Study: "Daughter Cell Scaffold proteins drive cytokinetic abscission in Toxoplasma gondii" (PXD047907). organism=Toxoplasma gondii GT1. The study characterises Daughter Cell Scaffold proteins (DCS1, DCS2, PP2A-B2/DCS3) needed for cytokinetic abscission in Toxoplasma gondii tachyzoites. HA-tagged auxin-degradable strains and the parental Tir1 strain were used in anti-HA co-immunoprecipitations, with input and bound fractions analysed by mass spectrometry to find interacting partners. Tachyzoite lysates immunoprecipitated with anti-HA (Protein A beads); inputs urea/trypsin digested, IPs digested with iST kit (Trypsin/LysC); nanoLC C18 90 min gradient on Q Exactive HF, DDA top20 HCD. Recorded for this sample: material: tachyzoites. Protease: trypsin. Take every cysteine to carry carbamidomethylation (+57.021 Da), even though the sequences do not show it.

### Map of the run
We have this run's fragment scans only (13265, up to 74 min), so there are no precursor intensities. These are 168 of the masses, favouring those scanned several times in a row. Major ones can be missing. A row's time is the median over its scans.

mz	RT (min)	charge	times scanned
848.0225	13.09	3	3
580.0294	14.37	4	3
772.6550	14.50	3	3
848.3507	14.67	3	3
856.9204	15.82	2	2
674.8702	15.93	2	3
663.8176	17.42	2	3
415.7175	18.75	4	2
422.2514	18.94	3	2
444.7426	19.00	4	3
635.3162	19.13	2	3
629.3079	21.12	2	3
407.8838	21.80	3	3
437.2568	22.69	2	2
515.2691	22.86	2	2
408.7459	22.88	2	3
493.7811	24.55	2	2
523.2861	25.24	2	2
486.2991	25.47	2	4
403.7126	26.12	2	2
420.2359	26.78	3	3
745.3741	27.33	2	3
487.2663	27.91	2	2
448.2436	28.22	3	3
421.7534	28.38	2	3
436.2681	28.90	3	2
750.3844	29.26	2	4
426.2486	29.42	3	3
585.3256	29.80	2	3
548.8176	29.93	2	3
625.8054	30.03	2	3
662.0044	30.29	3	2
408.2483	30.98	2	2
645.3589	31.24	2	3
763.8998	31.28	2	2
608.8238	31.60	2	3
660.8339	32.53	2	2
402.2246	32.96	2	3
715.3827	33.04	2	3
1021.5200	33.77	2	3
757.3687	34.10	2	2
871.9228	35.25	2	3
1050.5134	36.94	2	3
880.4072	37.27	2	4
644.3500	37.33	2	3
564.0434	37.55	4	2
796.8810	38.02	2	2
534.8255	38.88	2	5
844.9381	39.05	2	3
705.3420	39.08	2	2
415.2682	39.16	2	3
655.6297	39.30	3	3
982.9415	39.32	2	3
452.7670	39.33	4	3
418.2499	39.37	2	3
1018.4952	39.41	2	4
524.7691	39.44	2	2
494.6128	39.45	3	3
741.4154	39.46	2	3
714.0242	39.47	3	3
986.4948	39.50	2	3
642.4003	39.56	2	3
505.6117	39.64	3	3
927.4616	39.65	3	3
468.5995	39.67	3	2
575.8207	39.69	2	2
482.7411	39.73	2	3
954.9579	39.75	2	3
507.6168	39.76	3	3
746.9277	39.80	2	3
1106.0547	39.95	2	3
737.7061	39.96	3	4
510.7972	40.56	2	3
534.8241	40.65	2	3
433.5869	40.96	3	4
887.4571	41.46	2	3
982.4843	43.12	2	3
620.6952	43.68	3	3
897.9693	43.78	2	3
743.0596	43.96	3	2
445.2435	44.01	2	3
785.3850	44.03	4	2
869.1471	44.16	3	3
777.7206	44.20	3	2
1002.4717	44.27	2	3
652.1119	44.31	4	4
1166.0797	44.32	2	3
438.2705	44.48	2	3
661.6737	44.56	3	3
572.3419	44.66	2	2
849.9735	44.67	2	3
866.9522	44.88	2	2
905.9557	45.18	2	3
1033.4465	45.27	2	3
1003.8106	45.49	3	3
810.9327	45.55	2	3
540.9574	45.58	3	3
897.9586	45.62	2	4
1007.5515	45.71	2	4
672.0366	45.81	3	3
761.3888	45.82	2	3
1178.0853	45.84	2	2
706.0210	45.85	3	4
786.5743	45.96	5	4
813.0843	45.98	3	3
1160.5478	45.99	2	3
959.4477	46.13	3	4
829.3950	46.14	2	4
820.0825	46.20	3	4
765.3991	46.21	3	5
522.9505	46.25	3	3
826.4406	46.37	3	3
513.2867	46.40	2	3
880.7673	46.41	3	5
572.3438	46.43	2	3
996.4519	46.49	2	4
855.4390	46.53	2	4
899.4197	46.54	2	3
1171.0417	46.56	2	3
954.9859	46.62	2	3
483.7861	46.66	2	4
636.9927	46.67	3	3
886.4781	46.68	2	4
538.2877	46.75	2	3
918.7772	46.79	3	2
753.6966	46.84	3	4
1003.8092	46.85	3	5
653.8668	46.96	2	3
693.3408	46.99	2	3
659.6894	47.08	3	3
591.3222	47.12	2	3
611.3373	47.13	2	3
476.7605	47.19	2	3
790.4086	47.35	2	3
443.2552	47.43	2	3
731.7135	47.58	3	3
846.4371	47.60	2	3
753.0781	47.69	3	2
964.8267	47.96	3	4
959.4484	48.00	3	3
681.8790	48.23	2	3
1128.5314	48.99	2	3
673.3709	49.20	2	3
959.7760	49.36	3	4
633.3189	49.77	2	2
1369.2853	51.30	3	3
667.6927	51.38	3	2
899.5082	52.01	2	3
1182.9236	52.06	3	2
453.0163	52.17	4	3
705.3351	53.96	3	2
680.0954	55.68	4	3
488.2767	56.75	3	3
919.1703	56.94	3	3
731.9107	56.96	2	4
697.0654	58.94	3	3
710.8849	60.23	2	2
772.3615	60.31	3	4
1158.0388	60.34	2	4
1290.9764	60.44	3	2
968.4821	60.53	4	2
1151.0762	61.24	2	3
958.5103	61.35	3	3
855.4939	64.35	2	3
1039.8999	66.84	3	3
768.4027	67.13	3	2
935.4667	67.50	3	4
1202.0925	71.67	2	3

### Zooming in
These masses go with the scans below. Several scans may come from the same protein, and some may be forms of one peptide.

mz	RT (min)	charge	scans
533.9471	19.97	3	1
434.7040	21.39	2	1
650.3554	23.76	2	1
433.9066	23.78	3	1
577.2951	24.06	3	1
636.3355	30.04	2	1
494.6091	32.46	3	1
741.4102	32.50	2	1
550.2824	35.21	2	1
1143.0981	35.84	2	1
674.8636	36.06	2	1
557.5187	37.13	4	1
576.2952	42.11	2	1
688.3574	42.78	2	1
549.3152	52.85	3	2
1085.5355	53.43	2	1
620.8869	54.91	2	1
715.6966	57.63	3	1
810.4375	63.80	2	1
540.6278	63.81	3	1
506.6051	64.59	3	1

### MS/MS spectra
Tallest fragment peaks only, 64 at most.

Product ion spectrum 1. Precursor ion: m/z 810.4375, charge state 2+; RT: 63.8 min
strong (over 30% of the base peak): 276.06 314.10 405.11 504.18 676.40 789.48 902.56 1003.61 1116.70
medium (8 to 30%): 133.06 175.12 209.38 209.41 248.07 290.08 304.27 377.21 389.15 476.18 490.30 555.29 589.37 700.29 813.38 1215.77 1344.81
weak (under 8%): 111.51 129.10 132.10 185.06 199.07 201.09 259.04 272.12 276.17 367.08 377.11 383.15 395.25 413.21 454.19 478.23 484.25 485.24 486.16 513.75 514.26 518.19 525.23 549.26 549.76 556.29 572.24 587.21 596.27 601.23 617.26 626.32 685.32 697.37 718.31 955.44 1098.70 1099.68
Candidate: DCEVLTLLSVLTTR [99%]
From: Putative exportin 1 (TGGT1_249530, S7V0R9)
Peak assignments: 175.12: y1; 248.07: a2; 276.06: b2; 276.17: y2; 290.08: internal-CE; 377.11: a3; 377.21: y3; 389.15: internal-CEV; 405.11: b3; 476.18: a4; 490.30: y4; 504.18: b4; 589.37: y5; 617.26: b5; 676.40: y6; 700.29: b6-H2O; 718.31: b6; 789.48: y7; 813.38: b7-H2O; 902.56: y8; 1003.61: y9; 1099.68: y10-NH3; 1116.70: y10; 1215.77: y11; 1344.81: y12

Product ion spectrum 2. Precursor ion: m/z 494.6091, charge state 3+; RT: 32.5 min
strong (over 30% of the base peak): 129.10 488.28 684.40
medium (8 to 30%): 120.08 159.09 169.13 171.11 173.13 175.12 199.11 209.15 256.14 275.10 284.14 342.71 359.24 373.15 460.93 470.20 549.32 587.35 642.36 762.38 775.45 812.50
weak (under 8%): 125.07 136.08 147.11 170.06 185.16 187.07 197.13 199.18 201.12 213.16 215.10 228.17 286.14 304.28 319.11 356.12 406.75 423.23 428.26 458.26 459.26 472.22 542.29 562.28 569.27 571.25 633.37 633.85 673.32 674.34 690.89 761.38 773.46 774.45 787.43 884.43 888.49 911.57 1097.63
Candidate: TPWGEVKPVEAIR [99%]
From: Putative transmembrane protein (TGGT1_410370, S7VU98)
Peak assignments: 159.09: imm. W; 169.13: internal-PV-CO; 171.11: a2; 175.12: y1; 187.07: internal-GE; 197.13: internal-PV; 199.11: b2; 228.17: internal-VK; 256.14: internal-PW-CO; 284.14: internal-PW; 286.14: internal-GEV; 342.71: y6^2; 359.24: y3; 373.15: internal-WGE; 406.75: y7^2; 460.93: y12^3; 470.20: internal-PWGE; 472.22: internal-WGEV; 488.28: y4; 549.32: y10^2; 569.27: internal-PWGEV; 571.25: b5; 587.35: y5; 633.85: y11-NH3^2; 642.36: y11^2; 684.40: y6; 690.89: y12^2; 812.50: y7; 911.57: y8; 1097.63: y10

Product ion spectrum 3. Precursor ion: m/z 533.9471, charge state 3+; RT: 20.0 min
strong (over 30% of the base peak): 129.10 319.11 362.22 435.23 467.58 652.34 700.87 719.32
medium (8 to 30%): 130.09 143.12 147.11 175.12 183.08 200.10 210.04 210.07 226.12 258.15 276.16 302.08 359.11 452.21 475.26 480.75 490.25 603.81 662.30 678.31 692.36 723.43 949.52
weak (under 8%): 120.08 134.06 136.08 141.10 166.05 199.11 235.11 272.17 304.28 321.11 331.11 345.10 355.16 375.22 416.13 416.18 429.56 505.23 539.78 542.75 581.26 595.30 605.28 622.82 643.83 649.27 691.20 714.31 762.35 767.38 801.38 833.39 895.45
Candidate: AQPPQEPEPPTRPR [99%]
From: Putative transmembrane protein (TGGT1_410370, S7VU98)
Peak assignments: 175.12: y1; 183.08: b2-NH3; 200.10: b2; 272.17: y2; 355.16: internal-PQE; 362.22: y6^2; 435.23: y11^3; 452.21: internal-PPQE; 467.58: y12^3; 475.26: y8^2; 539.78: y9^2; 581.26: internal-PQEPE; 595.30: y10-NH3^2; 603.81: y10^2; 643.83: y11-NH3^2; 652.34: y11^2; 678.31: internal-PPQEPE; 692.36: y12-NH3^2; 700.87: y12^2; 723.43: y6; 949.52: y8

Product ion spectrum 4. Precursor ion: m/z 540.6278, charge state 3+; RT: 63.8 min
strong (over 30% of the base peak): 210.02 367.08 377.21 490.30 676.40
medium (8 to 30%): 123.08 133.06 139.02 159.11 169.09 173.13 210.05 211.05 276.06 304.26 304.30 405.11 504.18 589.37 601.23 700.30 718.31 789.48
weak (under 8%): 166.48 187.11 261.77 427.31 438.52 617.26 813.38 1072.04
Same neutral mass as scan 1, at another charge and at about the same time. Recurring here: that scan's b4, b5, b6, y3, y4, y5, y6 and y7.
Candidate: DCEVLTLLSVLTTR [99%]
From: Putative exportin 1 (TGGT1_249530, S7V0R9)
Peak assignments: 159.11: internal-SV-CO; 187.11: internal-SV; 276.06: b2; 377.21: y3; 405.11: b3; 490.30: y4; 504.18: b4; 589.37: y5; 617.26: b5; 676.40: y6; 700.30: b6-H2O; 718.31: b6; 789.48: y7; 813.38: b7-H2O

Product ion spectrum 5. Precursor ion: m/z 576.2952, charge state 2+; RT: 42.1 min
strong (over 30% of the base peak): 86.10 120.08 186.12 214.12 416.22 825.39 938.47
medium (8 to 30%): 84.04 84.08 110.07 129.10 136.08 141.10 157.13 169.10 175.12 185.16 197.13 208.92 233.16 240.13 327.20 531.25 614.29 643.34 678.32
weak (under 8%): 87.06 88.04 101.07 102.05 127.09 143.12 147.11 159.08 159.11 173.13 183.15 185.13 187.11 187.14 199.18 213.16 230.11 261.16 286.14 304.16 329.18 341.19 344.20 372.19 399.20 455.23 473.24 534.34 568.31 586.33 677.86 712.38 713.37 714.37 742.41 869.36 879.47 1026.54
Candidate: NVIFFDPSGR [99%]
From: a variant or close relative of Putative transmembrane protein (TGGT1_410370, S7VU98)
Peak assignments: 86.10: imm. L/I; 87.06: a1; 88.04: imm. D; 120.08: imm. F; 175.12: y1; 185.16: internal-VI-CO; 186.12: a2; 213.16: internal-VI; 214.12: b2; 233.16: internal-IF-CO; 261.16: internal-IF; 327.20: b3; 399.20: y4-NH3; 416.22: y4; 531.25: y5; 678.32: y6; 825.39: y7; 938.47: y8

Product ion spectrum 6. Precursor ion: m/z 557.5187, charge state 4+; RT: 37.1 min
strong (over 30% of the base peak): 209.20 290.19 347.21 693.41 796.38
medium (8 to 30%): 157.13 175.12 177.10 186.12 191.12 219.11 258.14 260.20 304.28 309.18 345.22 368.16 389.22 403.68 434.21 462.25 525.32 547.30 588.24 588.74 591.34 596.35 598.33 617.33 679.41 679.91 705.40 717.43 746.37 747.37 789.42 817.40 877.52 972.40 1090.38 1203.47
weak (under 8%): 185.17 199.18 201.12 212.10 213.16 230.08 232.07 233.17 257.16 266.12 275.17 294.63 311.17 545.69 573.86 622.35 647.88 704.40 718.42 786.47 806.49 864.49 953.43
Candidate: ACNQHCFDGLFALPAHQLK [99%]
From: Putative exportin 1 (TGGT1_249530, S7V0R9)
Peak assignments: 232.07: b2; 260.20: y2; 347.21: y6^2; 389.22: internal-GLFA; 434.21: internal-PAHQ; 525.32: y4; 545.69: b9^2; 547.30: internal-PAHQL; 596.35: y5; 693.41: y6; 806.49: y7; 877.52: y8; 1090.38: b9; 1203.47: b10

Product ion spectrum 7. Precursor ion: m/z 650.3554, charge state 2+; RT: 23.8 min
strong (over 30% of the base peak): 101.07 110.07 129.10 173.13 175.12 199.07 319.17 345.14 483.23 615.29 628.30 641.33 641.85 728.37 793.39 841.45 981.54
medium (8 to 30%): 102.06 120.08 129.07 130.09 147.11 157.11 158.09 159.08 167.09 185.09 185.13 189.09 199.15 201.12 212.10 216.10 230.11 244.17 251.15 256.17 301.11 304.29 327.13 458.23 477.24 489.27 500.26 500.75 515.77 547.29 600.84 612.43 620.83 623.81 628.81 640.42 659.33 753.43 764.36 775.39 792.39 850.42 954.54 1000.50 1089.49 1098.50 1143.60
Candidate: RPGTLVEIDSGR [90%]
From: Putative transmembrane protein (TGGT1_410370, S7VU98)
Peak assignments: 102.06: imm. E; 157.11: y1-H2O; 158.09: y1-NH3; 175.12: y1; 319.17: y3; 547.29: y5; 641.85: parent-NH3^2; 753.43: b7; 775.39: y7; 981.54: b9; 1143.60: y11

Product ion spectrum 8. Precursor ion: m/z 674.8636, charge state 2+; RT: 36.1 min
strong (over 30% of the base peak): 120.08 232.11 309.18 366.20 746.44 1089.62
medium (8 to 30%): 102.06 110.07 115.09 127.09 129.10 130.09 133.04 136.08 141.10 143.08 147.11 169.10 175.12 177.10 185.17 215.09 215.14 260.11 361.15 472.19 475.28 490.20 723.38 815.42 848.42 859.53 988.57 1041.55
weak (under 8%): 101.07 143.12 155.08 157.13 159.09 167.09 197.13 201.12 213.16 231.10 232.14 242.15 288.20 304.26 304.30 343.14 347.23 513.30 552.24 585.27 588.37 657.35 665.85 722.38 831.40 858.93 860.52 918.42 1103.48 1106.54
Candidate: CVTEIASLQLSK [99%]
From: Putative exportin 1 (TGGT1_249530, S7V0R9)
Peak assignments: 101.07: imm. Q; 102.06: imm. E; 129.10: y1-H2O; 130.09: y1-NH3; 133.04: a1; 147.11: y1; 201.12: internal-VT; 231.10: internal-TE; 232.11: a2; 242.15: internal-LQ; 260.11: b2; 343.14: b3-H2O; 347.23: y3; 361.15: b3; 472.19: b4-H2O; 475.28: y4; 490.20: b4; 585.27: b5-H2O; 588.37: y5; 665.85: parent-H2O^2; 746.44: y7; 859.53: y8; 988.57: y9; 1089.62: y10

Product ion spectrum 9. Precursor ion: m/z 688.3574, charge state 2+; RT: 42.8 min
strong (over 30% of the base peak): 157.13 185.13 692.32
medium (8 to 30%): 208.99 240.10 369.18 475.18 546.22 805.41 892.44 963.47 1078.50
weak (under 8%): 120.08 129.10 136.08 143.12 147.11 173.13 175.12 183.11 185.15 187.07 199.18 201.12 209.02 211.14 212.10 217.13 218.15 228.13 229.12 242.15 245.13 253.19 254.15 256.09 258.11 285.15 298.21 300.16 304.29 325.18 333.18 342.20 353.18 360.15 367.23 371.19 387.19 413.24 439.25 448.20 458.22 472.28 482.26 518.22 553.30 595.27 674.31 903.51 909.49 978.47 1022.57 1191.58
Candidate: ALLDASIPFDDAK [99%]
From: Putative exportin 1 (TGGT1_249530, S7V0R9)
Peak assignments: 120.08: imm. F; 129.10: y1-H2O; 147.11: y1; 157.13: a2; 185.13: b2; 187.07: internal-DA; 201.12: y2-NH3; 211.14: internal-IP; 217.13: internal-PF-CO; 218.15: y2; 229.12: internal-LD; 245.13: internal-PF; 298.21: b3; 300.16: internal-LDA; 333.18: y3; 342.20: internal-LLD; 360.15: internal-PFD; 387.19: internal-LDAS; 413.24: b4; 448.20: y4; 475.18: internal-PFDD; 546.22: internal-PFDDA; 553.30: b6-H2O; 595.27: y5; 674.31: y6-H2O; 692.32: y6; 805.41: y7; 892.44: y8; 963.47: y9; 1078.50: y10; 1191.58: y11

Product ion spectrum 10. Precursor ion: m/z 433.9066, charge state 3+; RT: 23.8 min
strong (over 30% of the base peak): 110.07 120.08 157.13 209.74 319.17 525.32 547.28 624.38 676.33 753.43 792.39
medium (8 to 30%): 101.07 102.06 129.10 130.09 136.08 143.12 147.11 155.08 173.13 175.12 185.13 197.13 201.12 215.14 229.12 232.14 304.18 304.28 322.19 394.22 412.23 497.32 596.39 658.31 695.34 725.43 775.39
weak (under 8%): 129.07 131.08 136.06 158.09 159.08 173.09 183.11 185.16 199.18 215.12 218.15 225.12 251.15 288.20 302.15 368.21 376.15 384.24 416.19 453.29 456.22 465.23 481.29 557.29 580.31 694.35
Same neutral mass as scan 7, at another charge and at about the same time. The peaks in common include that scan's b7, y1, y3, y5 and y7.
Candidate: RPGTLVEIDSGR [99%]
From: Putative transmembrane protein (TGGT1_410370, S7VU98)
Peak assignments: 102.06: imm. E; 131.08: internal-GT-CO; 155.08: internal-PG; 158.09: y1-NH3; 159.08: internal-GT; 175.12: y1; 197.13: internal-TL-H2O; 201.12: internal-VE-CO; 215.12: y2-NH3; 215.14: internal-TL; 229.12: internal-VE; 232.14: y2; 302.15: y3-NH3; 319.17: y3; 384.24: a4; 394.22: b4-H2O; 412.23: b4; 416.19: y4-H2O; 497.32: a5; 525.32: b5; 547.28: y5; 596.39: a6; 624.38: b6; 658.31: y6-H2O; 676.33: y6; 725.43: a7; 753.43: b7; 775.39: y7

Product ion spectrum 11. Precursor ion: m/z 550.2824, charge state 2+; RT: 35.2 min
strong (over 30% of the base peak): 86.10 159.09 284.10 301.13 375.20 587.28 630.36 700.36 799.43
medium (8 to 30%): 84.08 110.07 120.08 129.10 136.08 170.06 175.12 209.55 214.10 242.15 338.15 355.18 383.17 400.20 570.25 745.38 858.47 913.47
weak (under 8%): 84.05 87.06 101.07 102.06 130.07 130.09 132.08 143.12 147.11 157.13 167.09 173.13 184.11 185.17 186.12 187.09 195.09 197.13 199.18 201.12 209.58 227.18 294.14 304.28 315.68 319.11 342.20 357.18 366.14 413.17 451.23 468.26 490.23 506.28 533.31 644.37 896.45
Candidate: WNVLPDAER [99%]
From: Putative exportin 1 (TGGT1_249530, S7V0R9)
Peak assignments: 84.05: imm. E-H2O; 86.10: imm. L/I; 87.06: imm. N; 102.06: imm. E; 159.09: imm. W; 175.12: y1; 284.10: b2-NH3; 294.14: y5^2; 301.13: b2; 375.20: y3; 383.17: b3-NH3; 400.20: b3; 490.23: y4; 570.25: y5-NH3; 587.28: y5; 700.36: y6; 799.43: y7; 896.45: y8-NH3; 913.47: y8

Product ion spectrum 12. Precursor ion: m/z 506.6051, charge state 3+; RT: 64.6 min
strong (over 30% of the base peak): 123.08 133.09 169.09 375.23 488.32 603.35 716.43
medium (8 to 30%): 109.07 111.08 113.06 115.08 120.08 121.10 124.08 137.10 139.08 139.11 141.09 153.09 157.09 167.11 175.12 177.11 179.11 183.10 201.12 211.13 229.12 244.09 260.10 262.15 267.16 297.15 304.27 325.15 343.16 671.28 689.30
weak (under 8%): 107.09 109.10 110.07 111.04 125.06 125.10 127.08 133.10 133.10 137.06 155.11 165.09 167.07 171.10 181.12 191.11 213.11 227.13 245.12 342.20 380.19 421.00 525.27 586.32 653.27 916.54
Candidate: ENVMQSLIDLLSR [99%]
From: Putative exportin 1 (TGGT1_249530, S7V0R9)
Peak assignments: 175.12: y1; 244.09: b2; 245.12: y2-NH3; 262.15: y2; 325.15: b3-H2O; 342.20: internal-LID; 343.16: b3; 375.23: y3; 488.32: y4; 586.32: y5-NH3; 603.35: y5; 671.28: b6-H2O; 716.43: y6; 916.54: y8

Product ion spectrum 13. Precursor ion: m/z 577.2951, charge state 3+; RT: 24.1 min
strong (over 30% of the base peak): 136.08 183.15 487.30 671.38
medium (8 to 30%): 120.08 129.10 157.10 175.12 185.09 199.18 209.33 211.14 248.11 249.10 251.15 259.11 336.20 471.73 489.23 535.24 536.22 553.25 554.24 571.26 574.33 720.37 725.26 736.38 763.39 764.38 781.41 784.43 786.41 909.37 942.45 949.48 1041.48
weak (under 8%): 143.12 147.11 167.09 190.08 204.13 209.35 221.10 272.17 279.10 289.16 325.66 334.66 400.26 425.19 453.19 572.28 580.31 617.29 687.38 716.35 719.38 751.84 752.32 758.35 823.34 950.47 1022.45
Candidate: QHGFTPLYDPSPSKR [99%]
From: Putative transmembrane protein (TGGT1_410370, S7VU98)
Peak assignments: 120.08: imm. F; 136.08: imm. Y; 157.10: internal-PS-CO; 175.12: y1; 183.15: internal-PL-CO; 185.09: internal-PS; 211.14: internal-PL; 248.11: b2-H2O; 249.10: b2-NH3; 279.10: internal-YD; 325.66: b6-H2O^2; 334.66: b6^2; 336.20: y6^2; 453.19: b4-NH3; 487.30: y4; 489.23: internal-PLYD; 553.25: b5-H2O; 554.24: b5-NH3; 571.26: b5; 574.33: y5; 580.31: y10^2; 671.38: y6; 763.39: b7-H2O; 764.38: b7-NH3; 781.41: b7; 786.41: y7; 949.48: y8; 1041.48: b9-H2O

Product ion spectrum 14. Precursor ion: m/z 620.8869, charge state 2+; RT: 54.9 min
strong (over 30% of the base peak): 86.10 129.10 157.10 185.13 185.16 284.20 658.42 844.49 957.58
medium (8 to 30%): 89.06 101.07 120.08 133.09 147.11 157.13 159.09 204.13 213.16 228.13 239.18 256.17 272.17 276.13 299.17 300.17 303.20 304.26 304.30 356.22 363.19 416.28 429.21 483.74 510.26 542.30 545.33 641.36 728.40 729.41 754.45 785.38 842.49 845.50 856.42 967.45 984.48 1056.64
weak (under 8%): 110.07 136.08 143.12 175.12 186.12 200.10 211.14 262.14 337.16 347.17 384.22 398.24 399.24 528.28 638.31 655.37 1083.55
Candidate: LAVLWLELVGK [99%]
From: Putative exportin 1 (TGGT1_249530, S7V0R9)
Peak assignments: 86.10: imm. L/I; 129.10: y1-H2O; 147.11: y1; 157.10: internal-VG; 157.13: a2; 159.09: imm. W; 185.13: b2; 185.16: internal-VL-CO; 186.12: y2-H2O; 204.13: y2; 213.16: internal-VL; 272.17: internal-LW-CO; 284.20: b3; 300.17: internal-LW; 303.20: y3; 356.22: internal-LEL; 399.24: internal-VLW; 416.28: y4; 429.21: internal-WLE; 542.30: internal-LWLE; 545.33: y5; 658.42: y6; 844.49: y7; 957.58: y8; 1056.64: y9

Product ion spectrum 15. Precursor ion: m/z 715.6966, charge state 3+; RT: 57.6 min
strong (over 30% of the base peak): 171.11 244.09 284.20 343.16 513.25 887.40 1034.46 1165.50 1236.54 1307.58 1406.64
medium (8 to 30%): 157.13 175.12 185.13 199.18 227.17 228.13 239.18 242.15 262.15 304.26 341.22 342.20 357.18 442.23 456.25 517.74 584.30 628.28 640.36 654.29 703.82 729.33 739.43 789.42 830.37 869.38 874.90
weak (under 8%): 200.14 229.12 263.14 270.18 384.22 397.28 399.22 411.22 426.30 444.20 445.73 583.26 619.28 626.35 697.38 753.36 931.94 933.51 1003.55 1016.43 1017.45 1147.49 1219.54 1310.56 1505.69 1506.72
Candidate: VALLDQVVAAMFGTTDNHSR [99%]
From: Putative exportin 1 (TGGT1_249530, S7V0R9)
Peak assignments: 157.13: internal-AL-CO; 171.11: b2; 175.12: y1; 185.13: internal-AL; 199.18: internal-LL-CO; 200.14: internal-QV-CO; 227.17: internal-LL; 228.13: internal-QV; 229.12: internal-LD; 242.15: internal-VAA; 244.09: internal-DQ; 262.15: y2; 270.18: internal-VVA; 284.20: b3; 341.22: internal-VVAA; 342.20: internal-LLD; 343.16: internal-DQV; 357.18: internal-LDQ; 397.28: b4; 399.22: y3; 442.23: internal-DQVV; 444.20: y8^2; 456.25: internal-LDQV; 513.25: y4; 517.74: y9^2; 583.26: y10^2; 628.28: y5; 640.36: b6; 654.29: y12^2; 703.82: y13^2; 729.33: y6; 739.43: b7; 753.36: y14^2; 830.37: y7; 869.38: y8-H2O; 874.90: y16^2; 887.40: y8; 1034.46: y9; 1147.49: y10-H2O; 1165.50: y10; 1236.54: y11; 1307.58: y12; 1406.64: y13; 1505.69: y14

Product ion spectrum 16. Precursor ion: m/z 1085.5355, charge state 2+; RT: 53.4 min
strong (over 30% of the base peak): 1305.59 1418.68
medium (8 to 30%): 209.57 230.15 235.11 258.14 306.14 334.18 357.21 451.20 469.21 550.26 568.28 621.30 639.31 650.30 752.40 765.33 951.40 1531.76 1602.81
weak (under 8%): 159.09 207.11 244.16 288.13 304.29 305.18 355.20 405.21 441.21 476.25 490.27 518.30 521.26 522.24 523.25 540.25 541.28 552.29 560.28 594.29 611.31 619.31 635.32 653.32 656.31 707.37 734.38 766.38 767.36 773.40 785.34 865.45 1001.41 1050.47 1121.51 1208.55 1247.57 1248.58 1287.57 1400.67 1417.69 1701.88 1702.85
Candidate: SFAYVAIIPSAVWDESETGK [99%]
From: Putative transmembrane protein (TGGT1_410370, S7VU98)
Peak assignments: 159.09: imm. W; 207.11: a2; 235.11: b2; 258.14: internal-SAV; 288.13: b3-H2O; 305.18: y3; 306.14: b3; 334.18: internal-AYV; 355.20: internal-PSAV; 405.21: internal-AYVA; 441.21: a4; 451.20: b4-H2O; 469.21: b4; 521.26: y5; 550.26: b5-H2O; 568.28: b5; 621.30: b6-H2O; 639.31: b6; 650.30: y6; 656.31: internal-PSAVWD; 734.38: b7-H2O; 752.40: b7; 765.33: y7; 766.38: y14^2; 951.40: y8; 1050.47: y9; 1121.51: y10; 1208.55: y11; 1305.59: y12; 1400.67: y13-H2O; 1418.68: y13; 1531.76: y14; 1602.81: y15; 1701.88: y16

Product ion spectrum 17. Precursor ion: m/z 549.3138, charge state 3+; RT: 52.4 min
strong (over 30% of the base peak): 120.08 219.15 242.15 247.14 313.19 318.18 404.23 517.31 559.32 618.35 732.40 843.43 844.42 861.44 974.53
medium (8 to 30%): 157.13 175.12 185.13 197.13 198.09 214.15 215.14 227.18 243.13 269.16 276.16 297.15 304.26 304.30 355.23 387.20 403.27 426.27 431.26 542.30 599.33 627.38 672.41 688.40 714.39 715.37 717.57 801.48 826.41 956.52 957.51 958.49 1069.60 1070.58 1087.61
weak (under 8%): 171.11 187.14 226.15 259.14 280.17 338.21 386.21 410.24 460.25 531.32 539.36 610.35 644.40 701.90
Candidate: FVALQILENTIQTR [99%]
From: Putative exportin 1 (TGGT1_249530, S7V0R9)
Peak assignments: 120.08: imm. F; 157.13: internal-AL-CO; 171.11: internal-VA; 175.12: y1; 185.13: internal-AL; 187.14: internal-TI-CO; 197.13: internal-TI-H2O; 214.15: internal-LQ-CO; 215.14: internal-TI; 219.15: a2; 227.18: internal-IL; 242.15: internal-LQ; 243.13: internal-LE; 247.14: b2; 259.14: y2-NH3; 276.16: y2; 313.19: internal-ALQ; 318.18: b3; 355.23: internal-LQI; 386.21: y3-H2O; 387.20: y3-NH3; 403.27: a4; 404.23: y3; 426.27: internal-ALQI; 431.26: b4; 517.31: y4; 542.30: b5-NH3; 559.32: b5; 599.33: y10-H2O^2; 618.35: y5; 672.41: b6; 714.39: y6-H2O; 715.37: y6-NH3; 732.40: y6; 843.43: y7-H2O; 844.42: y7-NH3; 861.44: y7; 956.52: y8-H2O; 957.51: y8-NH3; 974.53: y8; 1069.60: y9-H2O; 1070.58: y9-NH3; 1087.61: y9

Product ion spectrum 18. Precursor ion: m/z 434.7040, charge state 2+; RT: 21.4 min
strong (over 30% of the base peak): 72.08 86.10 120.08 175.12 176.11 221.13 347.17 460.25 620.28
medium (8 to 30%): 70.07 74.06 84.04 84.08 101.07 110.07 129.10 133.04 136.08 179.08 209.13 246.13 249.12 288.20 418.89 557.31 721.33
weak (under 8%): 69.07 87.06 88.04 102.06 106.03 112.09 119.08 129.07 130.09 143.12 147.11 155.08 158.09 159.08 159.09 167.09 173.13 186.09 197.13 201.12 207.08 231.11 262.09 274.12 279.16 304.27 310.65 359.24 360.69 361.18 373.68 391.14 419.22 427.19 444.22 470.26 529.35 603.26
Candidate: FTCLGDR [99%]
From: a variant or close relative of Putative transmembrane protein (TGGT1_410370, S7VU98)
Peak assignments: 74.06: imm. T; 86.10: imm. L/I; 88.04: imm. D; 112.09: imm. R-NH3; 120.08: imm. F; 133.04: imm. C(cam); 158.09: y1-NH3; 175.12: y1; 221.13: a2; 231.11: b2-H2O; 246.13: internal-CL-CO; 249.12: b2; 262.09: internal-TC; 274.12: internal-CL; 310.65: y5^2; 347.17: y3; 391.14: b3-H2O; 460.25: y4; 603.26: y5-NH3; 620.28: y5; 721.33: y6

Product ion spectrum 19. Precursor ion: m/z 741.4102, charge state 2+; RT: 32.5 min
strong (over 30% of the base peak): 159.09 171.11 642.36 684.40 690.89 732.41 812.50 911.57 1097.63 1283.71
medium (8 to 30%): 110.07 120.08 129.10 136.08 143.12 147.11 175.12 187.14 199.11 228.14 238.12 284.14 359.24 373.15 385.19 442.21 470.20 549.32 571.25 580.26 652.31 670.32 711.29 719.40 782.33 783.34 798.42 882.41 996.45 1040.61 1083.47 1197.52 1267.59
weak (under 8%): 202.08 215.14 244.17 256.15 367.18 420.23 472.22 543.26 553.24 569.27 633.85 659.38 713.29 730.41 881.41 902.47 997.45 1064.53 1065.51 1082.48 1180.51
The same neutral mass as scan 2, at another charge and at about the same time. Shared peaks include scan 2's y3, y6, y7, y8, y10, y10^2, y11^2 and y12^2.
Candidate: TPWGEVKPVEAIR [99%]
From: Putative transmembrane protein (TGGT1_410370, S7VU98)
Peak assignments: 159.09: imm. W; 171.11: a2; 175.12: y1; 199.11: b2; 284.14: internal-PW; 359.24: y3; 367.18: b3-H2O; 373.15: internal-WGE; 385.19: b3; 442.21: b4; 470.20: internal-PWGE; 472.22: internal-WGEV; 543.26: a5; 549.32: y10^2; 553.24: b5-H2O; 569.27: internal-PWGEV; 571.25: b5; 633.85: y11-NH3^2; 642.36: y11^2; 652.31: b6-H2O; 670.32: b6; 684.40: y6; 690.89: y12^2; 732.41: parent-H2O^2; 798.42: b7; 812.50: y7; 911.57: y8; 1040.61: y9; 1097.63: y10; 1283.71: y11
Likely co-fragmented peptide: VALNSNVAMCCIK, 2+, precursor 740.36. Ions: 147.11: y1; 420.23: y3; 580.26: y4; 711.29: y5; 782.33: y6; 881.41: y7; 1082.48: y9

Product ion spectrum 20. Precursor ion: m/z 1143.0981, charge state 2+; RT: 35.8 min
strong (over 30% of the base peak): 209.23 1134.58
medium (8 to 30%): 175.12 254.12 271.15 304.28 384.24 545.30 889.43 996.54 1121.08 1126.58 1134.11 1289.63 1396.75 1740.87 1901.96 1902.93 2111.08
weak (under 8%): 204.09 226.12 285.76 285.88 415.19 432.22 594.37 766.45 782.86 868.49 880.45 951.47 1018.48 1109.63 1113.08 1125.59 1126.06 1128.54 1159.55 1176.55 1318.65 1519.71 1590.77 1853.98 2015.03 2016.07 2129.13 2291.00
Candidate: NRIPLTATELSAESQEIQER [99%]
From: Putative transmembrane protein (TGGT1_410370, S7VU98)
Peak assignments: 175.12: y1; 254.12: b2-NH3; 271.15: b2; 384.24: b3; 415.19: y3-NH3; 432.22: y3; 545.30: y4; 594.37: b5; 766.45: b7; 889.43: y7; 951.47: y17^2; 996.54: b9; 1018.48: y8; 1109.63: b10; 1134.58: parent-NH3^2; 1159.55: y10-NH3; 1176.55: y10; 1289.63: y11; 1396.75: b13; 1519.71: y13; 1590.77: y14; 1740.87: b16; 1853.98: b17; 1901.96: y17; 2015.03: y18; 2111.08: b19

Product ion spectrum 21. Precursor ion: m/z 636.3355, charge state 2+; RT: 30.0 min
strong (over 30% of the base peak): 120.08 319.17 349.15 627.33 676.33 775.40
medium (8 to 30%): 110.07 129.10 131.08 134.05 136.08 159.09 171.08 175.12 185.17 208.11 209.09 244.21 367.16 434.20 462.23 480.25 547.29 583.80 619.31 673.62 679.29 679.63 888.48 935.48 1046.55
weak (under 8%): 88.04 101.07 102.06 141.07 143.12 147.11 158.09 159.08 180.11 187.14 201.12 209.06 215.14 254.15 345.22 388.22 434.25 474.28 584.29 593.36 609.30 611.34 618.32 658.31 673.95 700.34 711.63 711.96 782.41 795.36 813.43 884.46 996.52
Candidate: QPGTLVEIDSGR [99%]
From: a variant or close relative of Putative transmembrane protein (TGGT1_410370, S7VU98)
Peak assignments: 88.04: imm. D; 101.07: a1; 102.06: imm. E; 131.08: internal-GT-CO; 141.07: internal-GT-H2O; 158.09: y1-NH3; 159.08: internal-GT; 175.12: y1; 208.11: b2-H2O; 209.09: b2-NH3; 319.17: y3; 367.16: b4-NH3; 434.20: y4; 480.25: b5-NH3; 547.29: y5; 627.33: parent-H2O^2; 658.31: y6-H2O; 676.33: y6; 775.40: y7; 888.48: y8; 935.48: b9-H2O; 1046.55: y10

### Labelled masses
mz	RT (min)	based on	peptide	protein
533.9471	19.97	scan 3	AQPPQEPEPPTRPR	Putative transmembrane protein (S7VU98)
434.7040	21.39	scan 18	FTCLGDR	a variant or close relative of Putative transmembrane protein (S7VU98)
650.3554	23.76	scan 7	RPGTLVEIDSGR	Putative transmembrane protein (S7VU98)
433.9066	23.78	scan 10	RPGTLVEIDSGR	Putative transmembrane protein (S7VU98)
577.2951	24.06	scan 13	QHGFTPLYDPSPSKR	Putative transmembrane protein (S7VU98)
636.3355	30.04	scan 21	QPGTLVEIDSGR	a variant or close relative of Putative transmembrane protein (S7VU98)
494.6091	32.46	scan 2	TPWGEVKPVEAIR	Putative transmembrane protein (S7VU98)
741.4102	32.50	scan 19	TPWGEVKPVEAIR	Putative transmembrane protein (S7VU98)
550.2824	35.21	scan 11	WNVLPDAER	Putative exportin 1 (S7V0R9)
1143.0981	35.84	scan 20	NRIPLTATELSAESQEIQER	Putative transmembrane protein (S7VU98)
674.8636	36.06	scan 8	CVTEIASLQLSK	Putative exportin 1 (S7V0R9)
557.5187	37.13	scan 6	ACNQHCFDGLFALPAHQLK	Putative exportin 1 (S7V0R9)
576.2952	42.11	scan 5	NVIFFDPSGR	a variant or close relative of Putative transmembrane protein (S7VU98)
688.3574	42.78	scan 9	ALLDASIPFDDAK	Putative exportin 1 (S7V0R9)
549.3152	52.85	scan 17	FVALQILENTIQTR	Putative exportin 1 (S7V0R9)
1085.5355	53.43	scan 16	SFAYVAIIPSAVWDESETGK	Putative transmembrane protein (S7VU98)
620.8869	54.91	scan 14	LAVLWLELVGK	Putative exportin 1 (S7V0R9)
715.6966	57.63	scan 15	VALLDQVVAAMFGTTDNHSR	Putative exportin 1 (S7V0R9)
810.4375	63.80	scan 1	DCEVLTLLSVLTTR	Putative exportin 1 (S7V0R9)
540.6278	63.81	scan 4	DCEVLTLLSVLTTR	Putative exportin 1 (S7V0R9)
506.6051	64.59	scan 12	ENVMQSLIDLLSR	Putative exportin 1 (S7V0R9)

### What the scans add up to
- Scans 1, 4, 6, 8, 9, 11, 12, 14, 15 and 17: 9 peptides of Putative exportin 1 (TGGT1_249530, S7V0R9). These scans cover residues 8-40, 74-96, 270-281, 291-301, 849-862, 906-924 and 1021-1033 of its 1125 residues.
- Scans 2, 3, 5, 7, 10, 13, 16, 18, 19, 20 and 21: 9 peptides of Putative transmembrane protein (TGGT1_410370, S7VU98) or of its close relatives.